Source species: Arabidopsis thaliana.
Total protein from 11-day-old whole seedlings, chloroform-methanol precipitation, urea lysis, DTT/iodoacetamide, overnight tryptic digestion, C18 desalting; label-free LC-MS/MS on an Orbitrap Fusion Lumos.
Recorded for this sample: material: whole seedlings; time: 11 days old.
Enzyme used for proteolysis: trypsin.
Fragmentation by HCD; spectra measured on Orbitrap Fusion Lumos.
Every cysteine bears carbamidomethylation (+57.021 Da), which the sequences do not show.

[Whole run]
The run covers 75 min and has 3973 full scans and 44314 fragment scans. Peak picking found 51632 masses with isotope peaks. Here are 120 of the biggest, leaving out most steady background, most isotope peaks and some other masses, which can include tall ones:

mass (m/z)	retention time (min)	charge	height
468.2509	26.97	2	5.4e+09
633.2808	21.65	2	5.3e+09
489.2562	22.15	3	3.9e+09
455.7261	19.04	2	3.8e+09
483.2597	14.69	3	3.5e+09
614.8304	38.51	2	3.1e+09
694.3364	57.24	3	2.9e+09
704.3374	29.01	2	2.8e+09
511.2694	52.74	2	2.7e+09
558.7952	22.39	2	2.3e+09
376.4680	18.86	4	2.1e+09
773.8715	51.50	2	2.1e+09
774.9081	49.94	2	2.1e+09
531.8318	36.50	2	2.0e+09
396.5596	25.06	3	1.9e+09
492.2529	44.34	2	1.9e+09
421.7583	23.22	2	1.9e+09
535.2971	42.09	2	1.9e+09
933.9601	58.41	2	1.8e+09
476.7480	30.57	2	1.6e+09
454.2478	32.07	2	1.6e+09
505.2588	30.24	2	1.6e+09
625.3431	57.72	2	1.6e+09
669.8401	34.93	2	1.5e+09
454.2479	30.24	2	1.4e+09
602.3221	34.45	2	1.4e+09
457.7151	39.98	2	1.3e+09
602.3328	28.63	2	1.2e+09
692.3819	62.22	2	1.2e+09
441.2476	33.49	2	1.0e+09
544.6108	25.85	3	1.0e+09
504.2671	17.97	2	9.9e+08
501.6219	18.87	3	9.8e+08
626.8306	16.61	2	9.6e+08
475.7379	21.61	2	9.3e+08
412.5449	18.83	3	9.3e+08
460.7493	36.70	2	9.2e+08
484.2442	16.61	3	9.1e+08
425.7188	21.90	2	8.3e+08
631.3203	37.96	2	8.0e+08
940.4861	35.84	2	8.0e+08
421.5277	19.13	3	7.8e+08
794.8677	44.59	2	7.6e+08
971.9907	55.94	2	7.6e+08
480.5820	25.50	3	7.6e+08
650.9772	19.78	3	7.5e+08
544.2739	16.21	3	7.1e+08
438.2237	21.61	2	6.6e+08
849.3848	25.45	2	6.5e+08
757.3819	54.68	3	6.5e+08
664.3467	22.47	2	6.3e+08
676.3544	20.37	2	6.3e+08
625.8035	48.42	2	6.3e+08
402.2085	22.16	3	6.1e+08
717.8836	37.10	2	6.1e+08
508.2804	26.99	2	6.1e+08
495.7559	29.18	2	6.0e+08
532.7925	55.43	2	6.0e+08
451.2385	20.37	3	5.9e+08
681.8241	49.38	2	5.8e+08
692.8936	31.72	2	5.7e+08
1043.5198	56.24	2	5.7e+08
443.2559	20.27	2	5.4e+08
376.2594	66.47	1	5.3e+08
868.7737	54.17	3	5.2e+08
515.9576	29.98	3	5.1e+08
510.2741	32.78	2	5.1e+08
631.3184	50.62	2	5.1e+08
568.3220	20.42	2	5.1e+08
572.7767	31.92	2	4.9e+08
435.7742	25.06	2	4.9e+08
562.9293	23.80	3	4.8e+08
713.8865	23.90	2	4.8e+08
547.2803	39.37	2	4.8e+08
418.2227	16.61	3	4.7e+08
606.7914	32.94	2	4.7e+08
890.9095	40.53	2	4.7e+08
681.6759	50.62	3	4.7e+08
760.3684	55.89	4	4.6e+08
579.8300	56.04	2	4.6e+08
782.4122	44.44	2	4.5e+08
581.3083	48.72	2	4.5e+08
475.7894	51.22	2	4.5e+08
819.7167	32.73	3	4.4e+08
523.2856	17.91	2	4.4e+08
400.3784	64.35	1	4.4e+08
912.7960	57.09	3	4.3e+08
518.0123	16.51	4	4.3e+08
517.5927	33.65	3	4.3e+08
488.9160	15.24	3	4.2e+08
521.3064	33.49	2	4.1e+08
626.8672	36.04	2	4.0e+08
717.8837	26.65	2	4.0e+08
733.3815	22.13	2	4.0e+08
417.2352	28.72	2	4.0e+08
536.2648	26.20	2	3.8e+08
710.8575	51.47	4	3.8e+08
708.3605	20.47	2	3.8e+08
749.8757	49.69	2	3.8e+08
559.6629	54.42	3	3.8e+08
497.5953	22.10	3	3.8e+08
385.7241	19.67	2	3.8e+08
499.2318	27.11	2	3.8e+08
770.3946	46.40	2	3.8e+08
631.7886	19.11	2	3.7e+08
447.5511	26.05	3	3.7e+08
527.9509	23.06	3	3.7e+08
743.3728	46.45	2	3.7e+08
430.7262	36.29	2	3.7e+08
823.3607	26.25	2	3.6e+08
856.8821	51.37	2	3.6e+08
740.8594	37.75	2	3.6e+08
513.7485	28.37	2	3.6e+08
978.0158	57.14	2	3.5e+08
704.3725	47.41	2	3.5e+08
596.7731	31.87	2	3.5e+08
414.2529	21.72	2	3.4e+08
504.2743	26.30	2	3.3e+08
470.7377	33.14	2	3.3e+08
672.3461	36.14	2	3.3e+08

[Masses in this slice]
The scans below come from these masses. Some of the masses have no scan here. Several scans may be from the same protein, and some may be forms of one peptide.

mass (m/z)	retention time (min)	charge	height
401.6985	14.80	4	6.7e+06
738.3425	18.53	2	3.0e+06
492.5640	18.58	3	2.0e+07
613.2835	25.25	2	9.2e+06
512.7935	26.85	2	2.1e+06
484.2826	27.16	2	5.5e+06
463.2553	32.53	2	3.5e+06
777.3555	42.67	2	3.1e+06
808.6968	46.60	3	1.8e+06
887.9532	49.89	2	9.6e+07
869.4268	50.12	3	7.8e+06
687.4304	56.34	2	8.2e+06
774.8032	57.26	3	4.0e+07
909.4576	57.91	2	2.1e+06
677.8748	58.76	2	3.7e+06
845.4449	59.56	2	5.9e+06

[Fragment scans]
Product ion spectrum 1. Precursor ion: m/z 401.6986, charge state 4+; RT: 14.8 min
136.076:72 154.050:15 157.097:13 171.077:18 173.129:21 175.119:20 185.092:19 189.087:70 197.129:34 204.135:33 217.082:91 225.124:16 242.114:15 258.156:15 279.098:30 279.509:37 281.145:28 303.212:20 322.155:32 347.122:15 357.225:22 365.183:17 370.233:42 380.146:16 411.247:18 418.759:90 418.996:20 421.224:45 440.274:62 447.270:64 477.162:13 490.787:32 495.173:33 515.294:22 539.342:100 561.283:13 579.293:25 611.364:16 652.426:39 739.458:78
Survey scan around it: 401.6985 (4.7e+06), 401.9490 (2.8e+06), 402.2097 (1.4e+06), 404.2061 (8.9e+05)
Putative peptide: SEYDESGPSIVHRK
Chance of being right: 0.99
From: Actin-7 (ACT7, P53492)
Annotation: 136.076 = immonium Y, 157.097 = internal PS-CO, 185.092 = internal PS, 189.087 = a2, 217.082 = b2, 242.114 = internal SGP, 279.098 = internal YD, 279.509 = y7^3, 303.212 = y2, 370.233 = y6^2, 380.146 = b3, 418.759 = y7^2, 440.274 = y3, 447.270 = y8^2, 477.162 = b4-H2O, 490.787 = y9^2, 495.173 = b4, 539.342 = y4, 652.426 = y5, 739.458 = y6

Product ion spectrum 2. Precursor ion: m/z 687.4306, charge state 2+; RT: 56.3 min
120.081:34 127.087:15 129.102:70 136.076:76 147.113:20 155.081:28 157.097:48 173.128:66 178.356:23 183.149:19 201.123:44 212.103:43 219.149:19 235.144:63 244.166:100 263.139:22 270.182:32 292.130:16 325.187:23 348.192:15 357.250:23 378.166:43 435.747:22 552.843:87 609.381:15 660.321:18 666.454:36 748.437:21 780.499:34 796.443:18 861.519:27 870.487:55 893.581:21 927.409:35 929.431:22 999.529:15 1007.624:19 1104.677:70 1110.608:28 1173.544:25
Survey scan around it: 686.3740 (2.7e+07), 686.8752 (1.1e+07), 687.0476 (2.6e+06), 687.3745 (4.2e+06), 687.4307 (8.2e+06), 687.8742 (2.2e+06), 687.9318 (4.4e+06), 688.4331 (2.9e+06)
Putative peptide: GVLPNINPVLLPK
Chance of being right: 0.99
From: Probable histone H2A.5 (At5g27670, Q94F49)
Annotation: 129.102 = a2, 147.113 = y1, 157.097 = b2, 212.103 = internal PN, 244.166 = y2, 270.182 = b3, 325.187 = internal LPN, 357.250 = y3, 552.843 = y10^2, 609.381 = y11^2, 666.454 = y6, 780.499 = y7, 893.581 = y8, 1007.624 = y9, 1104.677 = y10

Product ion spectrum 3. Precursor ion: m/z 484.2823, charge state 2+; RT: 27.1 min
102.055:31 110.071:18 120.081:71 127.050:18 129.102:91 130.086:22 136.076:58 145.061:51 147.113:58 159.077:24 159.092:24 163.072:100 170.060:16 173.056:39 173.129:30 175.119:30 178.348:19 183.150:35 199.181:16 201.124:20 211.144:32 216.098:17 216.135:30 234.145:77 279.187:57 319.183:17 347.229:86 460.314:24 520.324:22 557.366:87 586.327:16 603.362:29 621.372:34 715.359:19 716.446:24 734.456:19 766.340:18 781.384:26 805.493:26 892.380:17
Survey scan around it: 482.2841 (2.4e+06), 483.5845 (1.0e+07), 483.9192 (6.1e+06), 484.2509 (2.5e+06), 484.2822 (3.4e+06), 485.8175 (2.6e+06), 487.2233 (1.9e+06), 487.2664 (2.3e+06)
Putative peptide: LLHGVTIASG
Chance of being right: 0.85
From: Probable histone H2A.5 (At5g27670, Q94F49)
Annotation: 110.071 = immonium H, 145.061 = y2-H2O, 163.072 = y2, 199.181 = a2, 216.098 = y3-H2O, 520.324 = b5, 603.362 = b6-H2O, 621.372 = b6, 716.446 = b7-H2O, 734.456 = b7, 805.493 = b8

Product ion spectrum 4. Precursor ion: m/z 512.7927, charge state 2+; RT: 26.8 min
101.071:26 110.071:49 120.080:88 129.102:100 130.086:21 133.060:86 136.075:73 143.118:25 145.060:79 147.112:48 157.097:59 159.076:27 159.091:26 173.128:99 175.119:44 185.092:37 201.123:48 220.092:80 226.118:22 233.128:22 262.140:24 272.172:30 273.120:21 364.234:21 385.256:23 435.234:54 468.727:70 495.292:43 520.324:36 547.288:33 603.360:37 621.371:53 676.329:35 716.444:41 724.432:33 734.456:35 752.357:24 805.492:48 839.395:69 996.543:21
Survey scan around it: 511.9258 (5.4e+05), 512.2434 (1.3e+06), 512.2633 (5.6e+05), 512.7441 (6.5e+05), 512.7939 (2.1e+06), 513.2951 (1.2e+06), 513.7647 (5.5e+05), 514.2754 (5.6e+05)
Relative to scan 3, this peptide measures about 57.02 Da heavier. Recurring here: scan 3's b5, b6, b7 and b8. Moved by the same mass: that scan's y2 to 220.092 (y3 here).
Putative peptide: LLHGVTIASGG
Chance of being right: 0.99
From: Probable histone H2A.5 (At5g27670, Q94F49)
Annotation: 110.071 = immonium H, 133.060 = y2, 220.092 = y3, 273.120 = y4-H2O, 364.234 = b3, 520.324 = b5, 603.360 = b6-H2O, 621.371 = b6, 716.444 = b7-H2O, 734.456 = b7, 805.492 = b8

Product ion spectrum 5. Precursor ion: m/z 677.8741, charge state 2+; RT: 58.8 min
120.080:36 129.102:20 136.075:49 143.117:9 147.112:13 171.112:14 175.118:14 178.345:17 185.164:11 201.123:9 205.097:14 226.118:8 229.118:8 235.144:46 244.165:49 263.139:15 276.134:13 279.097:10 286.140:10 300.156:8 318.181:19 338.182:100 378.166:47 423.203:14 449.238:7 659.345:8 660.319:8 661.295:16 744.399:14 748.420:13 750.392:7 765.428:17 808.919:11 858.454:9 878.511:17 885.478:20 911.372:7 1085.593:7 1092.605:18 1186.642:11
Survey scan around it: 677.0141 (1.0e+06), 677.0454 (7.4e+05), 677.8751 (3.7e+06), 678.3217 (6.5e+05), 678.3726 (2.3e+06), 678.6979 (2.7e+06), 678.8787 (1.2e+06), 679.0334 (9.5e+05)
Putative peptide: VYDVIFQFVPK
Chance of being right: 0.99
From: F10B6.35 (Q9LQT7)
Annotation: 120.080 = immonium F, 129.102 = y1-H2O, 136.075 = immonium Y, 147.112 = y1, 235.144 = a2, 244.165 = y2, 263.139 = b2, 276.134 = internal FQ, 279.097 = internal YD, 378.166 = b3, 423.203 = internal FQF, 765.428 = y6, 878.511 = y7, 1092.605 = y9
Probably co-isolated: FGIVEGLMTTVHSITATQK, 3+, precursor 678.36. Ions: 205.097 = b2, 318.181 = b3, 748.420 = y7, 885.478 = y8, 1085.593 = y10, 1186.642 = y11

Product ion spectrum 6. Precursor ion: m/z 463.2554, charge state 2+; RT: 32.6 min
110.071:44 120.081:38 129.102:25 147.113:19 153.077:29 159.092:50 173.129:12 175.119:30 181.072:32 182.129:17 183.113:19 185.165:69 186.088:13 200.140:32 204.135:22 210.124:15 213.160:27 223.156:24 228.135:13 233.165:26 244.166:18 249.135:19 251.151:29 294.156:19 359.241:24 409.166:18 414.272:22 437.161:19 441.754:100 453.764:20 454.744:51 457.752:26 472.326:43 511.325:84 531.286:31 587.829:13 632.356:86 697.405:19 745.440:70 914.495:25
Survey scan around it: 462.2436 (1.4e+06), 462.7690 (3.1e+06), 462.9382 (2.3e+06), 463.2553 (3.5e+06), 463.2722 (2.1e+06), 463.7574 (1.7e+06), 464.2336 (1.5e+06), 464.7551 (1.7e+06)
Putative peptide: (carb)-HLCLAIR
Chance of being right: 0.85
From: Probable histone H2A.5 (At5g27670, Q94F49)
Annotation: 110.071 = immonium H, 153.077 = a1, 175.119 = y1, 181.072 = b1, 294.156 = b2, 359.241 = y3, 454.744 = precursor-NH3^2, 472.326 = y4, 632.356 = y5, 745.440 = y6

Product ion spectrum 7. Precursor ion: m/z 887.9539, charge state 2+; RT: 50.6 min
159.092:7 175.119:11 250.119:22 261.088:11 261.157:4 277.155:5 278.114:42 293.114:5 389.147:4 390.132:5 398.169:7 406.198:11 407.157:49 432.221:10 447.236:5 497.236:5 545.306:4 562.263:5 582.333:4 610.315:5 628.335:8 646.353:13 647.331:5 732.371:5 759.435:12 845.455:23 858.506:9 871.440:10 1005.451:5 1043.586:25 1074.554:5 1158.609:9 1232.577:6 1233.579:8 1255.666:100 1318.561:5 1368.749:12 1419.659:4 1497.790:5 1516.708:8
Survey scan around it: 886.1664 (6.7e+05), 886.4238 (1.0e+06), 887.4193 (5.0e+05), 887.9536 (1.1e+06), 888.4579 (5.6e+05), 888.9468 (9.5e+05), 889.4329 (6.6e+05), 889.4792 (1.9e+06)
Putative peptide: NYELPDGQVITIGAER
Chance of being right: 0.99
From: Actin-7 (ACT7, P53492) (or a close relative)
Annotation: 175.119 = y1, 250.119 = a2, 261.088 = b2-NH3, 278.114 = b2, 293.114 = internal YE, 389.147 = b3-H2O, 390.132 = b3-NH3, 398.169 = internal PDGQ, 406.198 = internal YEL, 407.157 = b3, 432.221 = y4, 497.236 = internal PDGQV, 545.306 = y5, 628.335 = y12^2, 646.353 = y6, 759.435 = y7, 858.506 = y8, 1043.586 = y10, 1158.609 = y11, 1255.666 = y12, 1368.749 = y13, 1497.790 = y14

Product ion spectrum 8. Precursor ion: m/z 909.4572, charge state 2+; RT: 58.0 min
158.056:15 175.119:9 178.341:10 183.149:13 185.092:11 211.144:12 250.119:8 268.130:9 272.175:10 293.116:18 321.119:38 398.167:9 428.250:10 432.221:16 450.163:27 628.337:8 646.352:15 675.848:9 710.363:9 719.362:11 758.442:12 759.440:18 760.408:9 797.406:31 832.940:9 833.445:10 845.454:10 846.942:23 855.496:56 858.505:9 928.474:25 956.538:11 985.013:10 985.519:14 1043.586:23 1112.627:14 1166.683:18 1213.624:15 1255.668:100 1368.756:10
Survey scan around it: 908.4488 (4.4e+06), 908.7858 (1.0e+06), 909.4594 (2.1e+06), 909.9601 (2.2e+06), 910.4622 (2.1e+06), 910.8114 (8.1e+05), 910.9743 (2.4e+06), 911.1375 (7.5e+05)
Against scan 7, the neutral mass is about 43.01 Da heavier. Recurring here: scan 7's y4, y6, y7, y8, y10, y12, y12^2 and y13. Shifted by that mass: scan 7's b2 to 321.119, b3 to 450.163.
Putative peptide: (carb)-NYELPDGQVITIGAER
Chance of being right: 0.90
From: Actin-7 (ACT7, P53492) (or a close relative)
Annotation: 158.056 = b1, 175.119 = y1, 183.149 = internal LP-CO, 211.144 = internal LP, 293.116 = internal YE, 321.119 = b2, 398.167 = internal PDGQ, 432.221 = y4, 450.163 = b3, 628.337 = y12^2, 646.352 = y6, 759.440 = y7, 858.505 = y8, 1043.586 = y10, 1255.668 = y12, 1368.756 = y13

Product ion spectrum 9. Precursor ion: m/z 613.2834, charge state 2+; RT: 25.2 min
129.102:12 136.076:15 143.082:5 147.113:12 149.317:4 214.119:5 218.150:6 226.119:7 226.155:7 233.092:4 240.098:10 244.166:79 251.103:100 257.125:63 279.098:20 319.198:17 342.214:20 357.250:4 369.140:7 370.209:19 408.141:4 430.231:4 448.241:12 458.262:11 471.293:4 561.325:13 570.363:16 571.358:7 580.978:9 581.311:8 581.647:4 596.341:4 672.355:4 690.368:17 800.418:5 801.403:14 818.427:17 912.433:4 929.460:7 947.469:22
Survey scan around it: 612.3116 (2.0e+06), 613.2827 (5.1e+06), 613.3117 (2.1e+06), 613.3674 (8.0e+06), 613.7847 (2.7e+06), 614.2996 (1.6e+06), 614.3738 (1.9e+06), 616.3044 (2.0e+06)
Putative peptide: DYEQELETAK
Chance of being right: 0.99
From: Actin-7 (ACT7, P53492) (or a close relative)
Annotation: 129.102 = y1-H2O, 136.076 = immonium Y, 147.113 = y1, 218.150 = y2, 251.103 = a2, 279.098 = b2, 319.198 = y3, 408.141 = b3, 430.231 = y4-H2O, 448.241 = y4, 561.325 = y5, 672.355 = y6-H2O, 690.368 = y6, 800.418 = y7-H2O, 801.403 = y7-NH3, 818.427 = y7, 929.460 = y8-H2O, 947.469 = y8

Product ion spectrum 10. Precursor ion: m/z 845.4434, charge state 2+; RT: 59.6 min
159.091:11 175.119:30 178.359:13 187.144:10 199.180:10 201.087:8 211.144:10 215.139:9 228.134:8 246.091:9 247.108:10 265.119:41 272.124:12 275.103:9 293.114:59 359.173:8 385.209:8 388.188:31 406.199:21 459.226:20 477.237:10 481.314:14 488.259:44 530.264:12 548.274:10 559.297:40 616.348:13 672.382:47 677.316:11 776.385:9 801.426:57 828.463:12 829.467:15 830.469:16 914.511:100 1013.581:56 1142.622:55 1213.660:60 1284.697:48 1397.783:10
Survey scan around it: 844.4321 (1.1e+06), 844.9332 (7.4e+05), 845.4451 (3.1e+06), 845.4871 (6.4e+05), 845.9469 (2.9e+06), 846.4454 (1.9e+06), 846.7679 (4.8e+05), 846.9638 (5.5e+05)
Putative peptide: EYLAAEVLELAGNAAR
Chance of being right: 0.99
From: Probable histone H2A.5 (At5g27670, Q94F49) (or a close relative)
Annotation: 175.119 = y1, 201.087 = internal AE, 265.119 = a2, 272.124 = internal AAE, 275.103 = b2-H2O, 293.114 = b2, 385.209 = internal LAAE, 388.188 = b3-H2O, 406.199 = b3, 459.226 = b4-H2O, 477.237 = b4, 488.259 = y5, 530.264 = b5-H2O, 548.274 = b5, 559.297 = y6, 672.382 = y7, 677.316 = b6, 776.385 = b7, 801.426 = y8, 914.511 = y9, 1013.581 = y10, 1142.622 = y11, 1213.660 = y12, 1284.697 = y13, 1397.783 = y14

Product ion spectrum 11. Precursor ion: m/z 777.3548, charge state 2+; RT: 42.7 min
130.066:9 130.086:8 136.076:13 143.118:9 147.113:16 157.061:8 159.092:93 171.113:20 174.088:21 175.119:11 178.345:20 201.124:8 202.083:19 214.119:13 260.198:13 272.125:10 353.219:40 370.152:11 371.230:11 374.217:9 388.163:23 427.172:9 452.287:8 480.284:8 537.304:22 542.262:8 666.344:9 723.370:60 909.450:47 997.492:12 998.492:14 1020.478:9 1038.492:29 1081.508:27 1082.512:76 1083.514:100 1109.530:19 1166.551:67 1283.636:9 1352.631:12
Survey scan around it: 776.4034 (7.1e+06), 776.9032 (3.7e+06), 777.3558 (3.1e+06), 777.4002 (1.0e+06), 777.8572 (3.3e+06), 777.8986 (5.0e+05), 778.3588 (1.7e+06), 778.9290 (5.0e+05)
Putative peptide: NSWGAEWGEGGYIK
Chance of being right: 0.99
From: KDEL-tailed cysteine endopeptidase CEP2 (CEP2, Q9STL4)
Annotation: 130.086 = y1-NH3, 136.076 = immonium Y, 147.113 = y1, 159.092 = immonium W, 174.088 = a2, 202.083 = b2, 260.198 = y2, 370.152 = b3-H2O, 388.163 = b3, 427.172 = b4-H2O, 480.284 = y4, 537.304 = y5, 666.344 = y6, 723.370 = y7, 909.450 = y8, 1020.478 = y9-H2O, 1038.492 = y9, 1109.530 = y10, 1166.551 = y11, 1352.631 = y12

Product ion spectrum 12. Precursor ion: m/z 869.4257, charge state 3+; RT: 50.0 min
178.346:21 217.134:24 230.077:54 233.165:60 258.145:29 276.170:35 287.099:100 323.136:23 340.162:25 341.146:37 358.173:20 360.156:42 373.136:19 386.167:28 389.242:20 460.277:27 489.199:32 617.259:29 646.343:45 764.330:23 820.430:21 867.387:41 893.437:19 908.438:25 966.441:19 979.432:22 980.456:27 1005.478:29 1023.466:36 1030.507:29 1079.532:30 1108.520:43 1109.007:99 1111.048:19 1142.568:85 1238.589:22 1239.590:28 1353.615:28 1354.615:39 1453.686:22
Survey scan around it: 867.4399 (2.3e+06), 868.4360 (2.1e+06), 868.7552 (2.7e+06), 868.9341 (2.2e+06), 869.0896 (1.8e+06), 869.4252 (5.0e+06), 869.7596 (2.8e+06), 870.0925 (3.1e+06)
Putative peptide: DNGVLVTIDGHEDVPENDENALLK
Chance of being right: 0.60
From: KDEL-tailed cysteine endopeptidase CEP2 (CEP2, Q9STL4), if the peptide is right
Annotation: 230.077 = b2, 287.099 = b3, 323.136 = internal PEN-H2O, 341.146 = internal PEN, 358.173 = a4, 386.167 = b4, 1111.048 = y20^2, 1142.568 = y10
Probably co-isolated: LFKPFDEQFVDSKDFDGEALEK, 3+, precursor 868.76. Ions: 389.242 = y3, 460.277 = y4, 646.343 = y6, 908.438 = y8, 1023.466 = y9, 1238.589 = y11, 1353.615 = y12

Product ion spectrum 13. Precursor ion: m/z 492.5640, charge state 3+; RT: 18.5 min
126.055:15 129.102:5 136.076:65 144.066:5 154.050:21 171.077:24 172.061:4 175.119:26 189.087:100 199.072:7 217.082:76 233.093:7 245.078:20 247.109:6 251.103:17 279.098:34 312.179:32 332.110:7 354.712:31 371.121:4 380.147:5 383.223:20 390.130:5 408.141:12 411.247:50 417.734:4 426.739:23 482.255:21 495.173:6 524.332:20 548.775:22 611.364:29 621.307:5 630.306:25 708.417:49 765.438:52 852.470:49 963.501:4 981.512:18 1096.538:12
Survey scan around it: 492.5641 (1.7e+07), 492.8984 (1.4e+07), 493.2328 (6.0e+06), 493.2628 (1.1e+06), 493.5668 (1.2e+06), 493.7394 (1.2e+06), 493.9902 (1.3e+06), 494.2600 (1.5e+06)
Compared with scan 1, the neutral mass is about 128.10 Da lighter. Shared peaks include that scan's b2, b3 and b4. Moved by the same mass: that scan's y2 to 175.119 (y1 here), y3 to 312.179 (y2 here), y4 to 411.247 (y3 here), y5 to 524.332 (y4 here), y6 to 611.364 (y5 here).
Putative peptide: SEYDESGPSIVHR
Chance of being right: 0.99
From: Actin-7 (ACT7, P53492)
Annotation: 136.076 = immonium Y, 175.119 = y1, 189.087 = a2, 199.072 = b2-H2O, 217.082 = b2, 245.078 = internal DE, 251.103 = internal YD-CO, 279.098 = internal YD, 312.179 = y2, 332.110 = internal DES, 354.712 = y6^2, 380.147 = b3, 383.223 = y7^2, 390.130 = internal EYD-H2O, 408.141 = internal EYD, 411.247 = y3, 417.734 = y8-H2O^2, 426.739 = y8^2, 482.255 = y9-H2O^2, 495.173 = b4, 524.332 = y4, 548.775 = y10^2, 611.364 = y5, 621.307 = y11-H2O^2, 630.306 = y11^2, 708.417 = y6, 765.438 = y7, 852.470 = y8, 963.501 = y9-H2O, 981.512 = y9, 1096.538 = y10

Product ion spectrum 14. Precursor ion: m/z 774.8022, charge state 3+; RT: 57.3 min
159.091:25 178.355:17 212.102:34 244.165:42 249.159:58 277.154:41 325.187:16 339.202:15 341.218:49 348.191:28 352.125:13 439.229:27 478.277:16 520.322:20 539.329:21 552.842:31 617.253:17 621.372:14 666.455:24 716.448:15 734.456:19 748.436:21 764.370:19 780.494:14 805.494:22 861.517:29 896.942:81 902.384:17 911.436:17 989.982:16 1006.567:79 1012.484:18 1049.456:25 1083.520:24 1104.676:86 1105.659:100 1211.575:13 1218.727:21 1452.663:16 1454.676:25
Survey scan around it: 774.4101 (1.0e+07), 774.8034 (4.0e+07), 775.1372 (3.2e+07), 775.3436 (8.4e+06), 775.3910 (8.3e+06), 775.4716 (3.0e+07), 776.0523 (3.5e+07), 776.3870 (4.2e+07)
Relative to scan 2, the neutral mass is about 948.54 Da heavier. The peaks in common include that scan's y2, y6, y7, y10 and y10^2. Moved by the same mass: scan 2's b3 to 1218.727 (b13 here).
Putative peptide: LLHGVTIASGGVLPNINPVLLPK
Chance of being right: 0.90
From: Probable histone H2A.5 (At5g27670, Q94F49)
Annotation: 244.165 = y2, 325.187 = internal LPN, 439.229 = internal PNIN, 520.322 = b5, 552.842 = y10^2, 621.372 = b6, 666.455 = y6, 716.448 = b7-H2O, 734.456 = b7, 780.494 = y7, 805.494 = b8, 1006.567 = b11, 1104.676 = y10, 1218.727 = b13

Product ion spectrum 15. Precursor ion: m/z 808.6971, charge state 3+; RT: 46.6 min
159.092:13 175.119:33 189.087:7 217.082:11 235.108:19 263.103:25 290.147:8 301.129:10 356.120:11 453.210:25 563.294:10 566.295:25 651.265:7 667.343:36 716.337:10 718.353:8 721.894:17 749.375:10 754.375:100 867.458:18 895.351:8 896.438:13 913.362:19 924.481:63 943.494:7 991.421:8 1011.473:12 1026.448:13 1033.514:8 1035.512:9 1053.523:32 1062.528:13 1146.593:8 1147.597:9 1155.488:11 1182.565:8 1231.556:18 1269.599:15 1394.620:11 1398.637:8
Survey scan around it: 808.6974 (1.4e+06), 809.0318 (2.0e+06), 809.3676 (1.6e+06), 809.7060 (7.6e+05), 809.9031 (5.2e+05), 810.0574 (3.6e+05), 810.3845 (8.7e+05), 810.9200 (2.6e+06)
Putative peptide: FDYDDKEIESEEGLSTLYDR
Chance of being right: 0.99
From: KDEL-tailed cysteine endopeptidase CEP2 (CEP2, Q9STL4)
Annotation: 175.119 = y1, 189.087 = internal ST, 217.082 = internal ES, 235.108 = a2, 263.103 = b2, 290.147 = y2, 453.210 = y3, 566.295 = y4, 667.343 = y5, 754.375 = y6, 867.458 = y7, 895.351 = b7-H2O, 913.362 = b7, 924.481 = y8, 1026.448 = b8, 1035.512 = y9-H2O, 1053.523 = y9, 1155.488 = b9, 1182.565 = y10, 1269.599 = y11, 1398.637 = y12

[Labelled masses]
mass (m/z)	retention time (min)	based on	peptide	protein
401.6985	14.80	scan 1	SEYDESGPSIVHRK	ACT7
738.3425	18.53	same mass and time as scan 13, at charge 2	SEYDESGPSIVHR	ACT7
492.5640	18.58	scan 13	SEYDESGPSIVHR	ACT7
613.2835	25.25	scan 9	DYEQELETAK	ACT7 (or a close relative)
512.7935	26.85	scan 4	LLHGVTIASGG	At5g27670
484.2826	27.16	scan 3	LLHGVTIASG	At5g27670
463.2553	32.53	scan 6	(carb)-HLCLAIR	At5g27670
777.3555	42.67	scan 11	NSWGAEWGEGGYIK	CEP2
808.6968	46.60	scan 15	FDYDDKEIESEEGLSTLYDR	CEP2
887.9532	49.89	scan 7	NYELPDGQVITIGAER	ACT7 (or a close relative)
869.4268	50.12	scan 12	DNGVLVTIDGHEDVPENDENALLK (uncertain)	CEP2, if the peptide is right
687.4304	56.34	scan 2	GVLPNINPVLLPK	At5g27670
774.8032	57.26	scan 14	LLHGVTIASGGVLPNINPVLLPK	At5g27670
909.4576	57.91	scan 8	(carb)-NYELPDGQVITIGAER	ACT7 (or a close relative)
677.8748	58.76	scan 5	VYDVIFQFVPK	F10B6.35 (Q9LQT7)
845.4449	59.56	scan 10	EYLAAEVLELAGNAAR	At5g27670 (or a close relative)

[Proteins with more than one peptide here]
- Scans 1, 7, 8, 9 and 13: 4 peptides of Actin-7 (ACT7, P53492). These scans cover residues 224-233, 241-256 and 362-375 of its 377 residues. 2 of the peptides could also come from a close relative.
- Scans 2, 3, 4, 6, 10 and 14: 6 peptides of Probable histone H2A.5 (At5g27670, Q94F49). These scans cover residues 67-82, 93-99 and 107-129 of its 150 residues. 1 of the peptides could also come from a close relative.
- Scans 11 and 15: 2 peptides of KDEL-tailed cysteine endopeptidase CEP2 (CEP2, Q9STL4). These scans cover residues 21-40 and 308-321 of its 361 residues. Scan 12 may belong here too.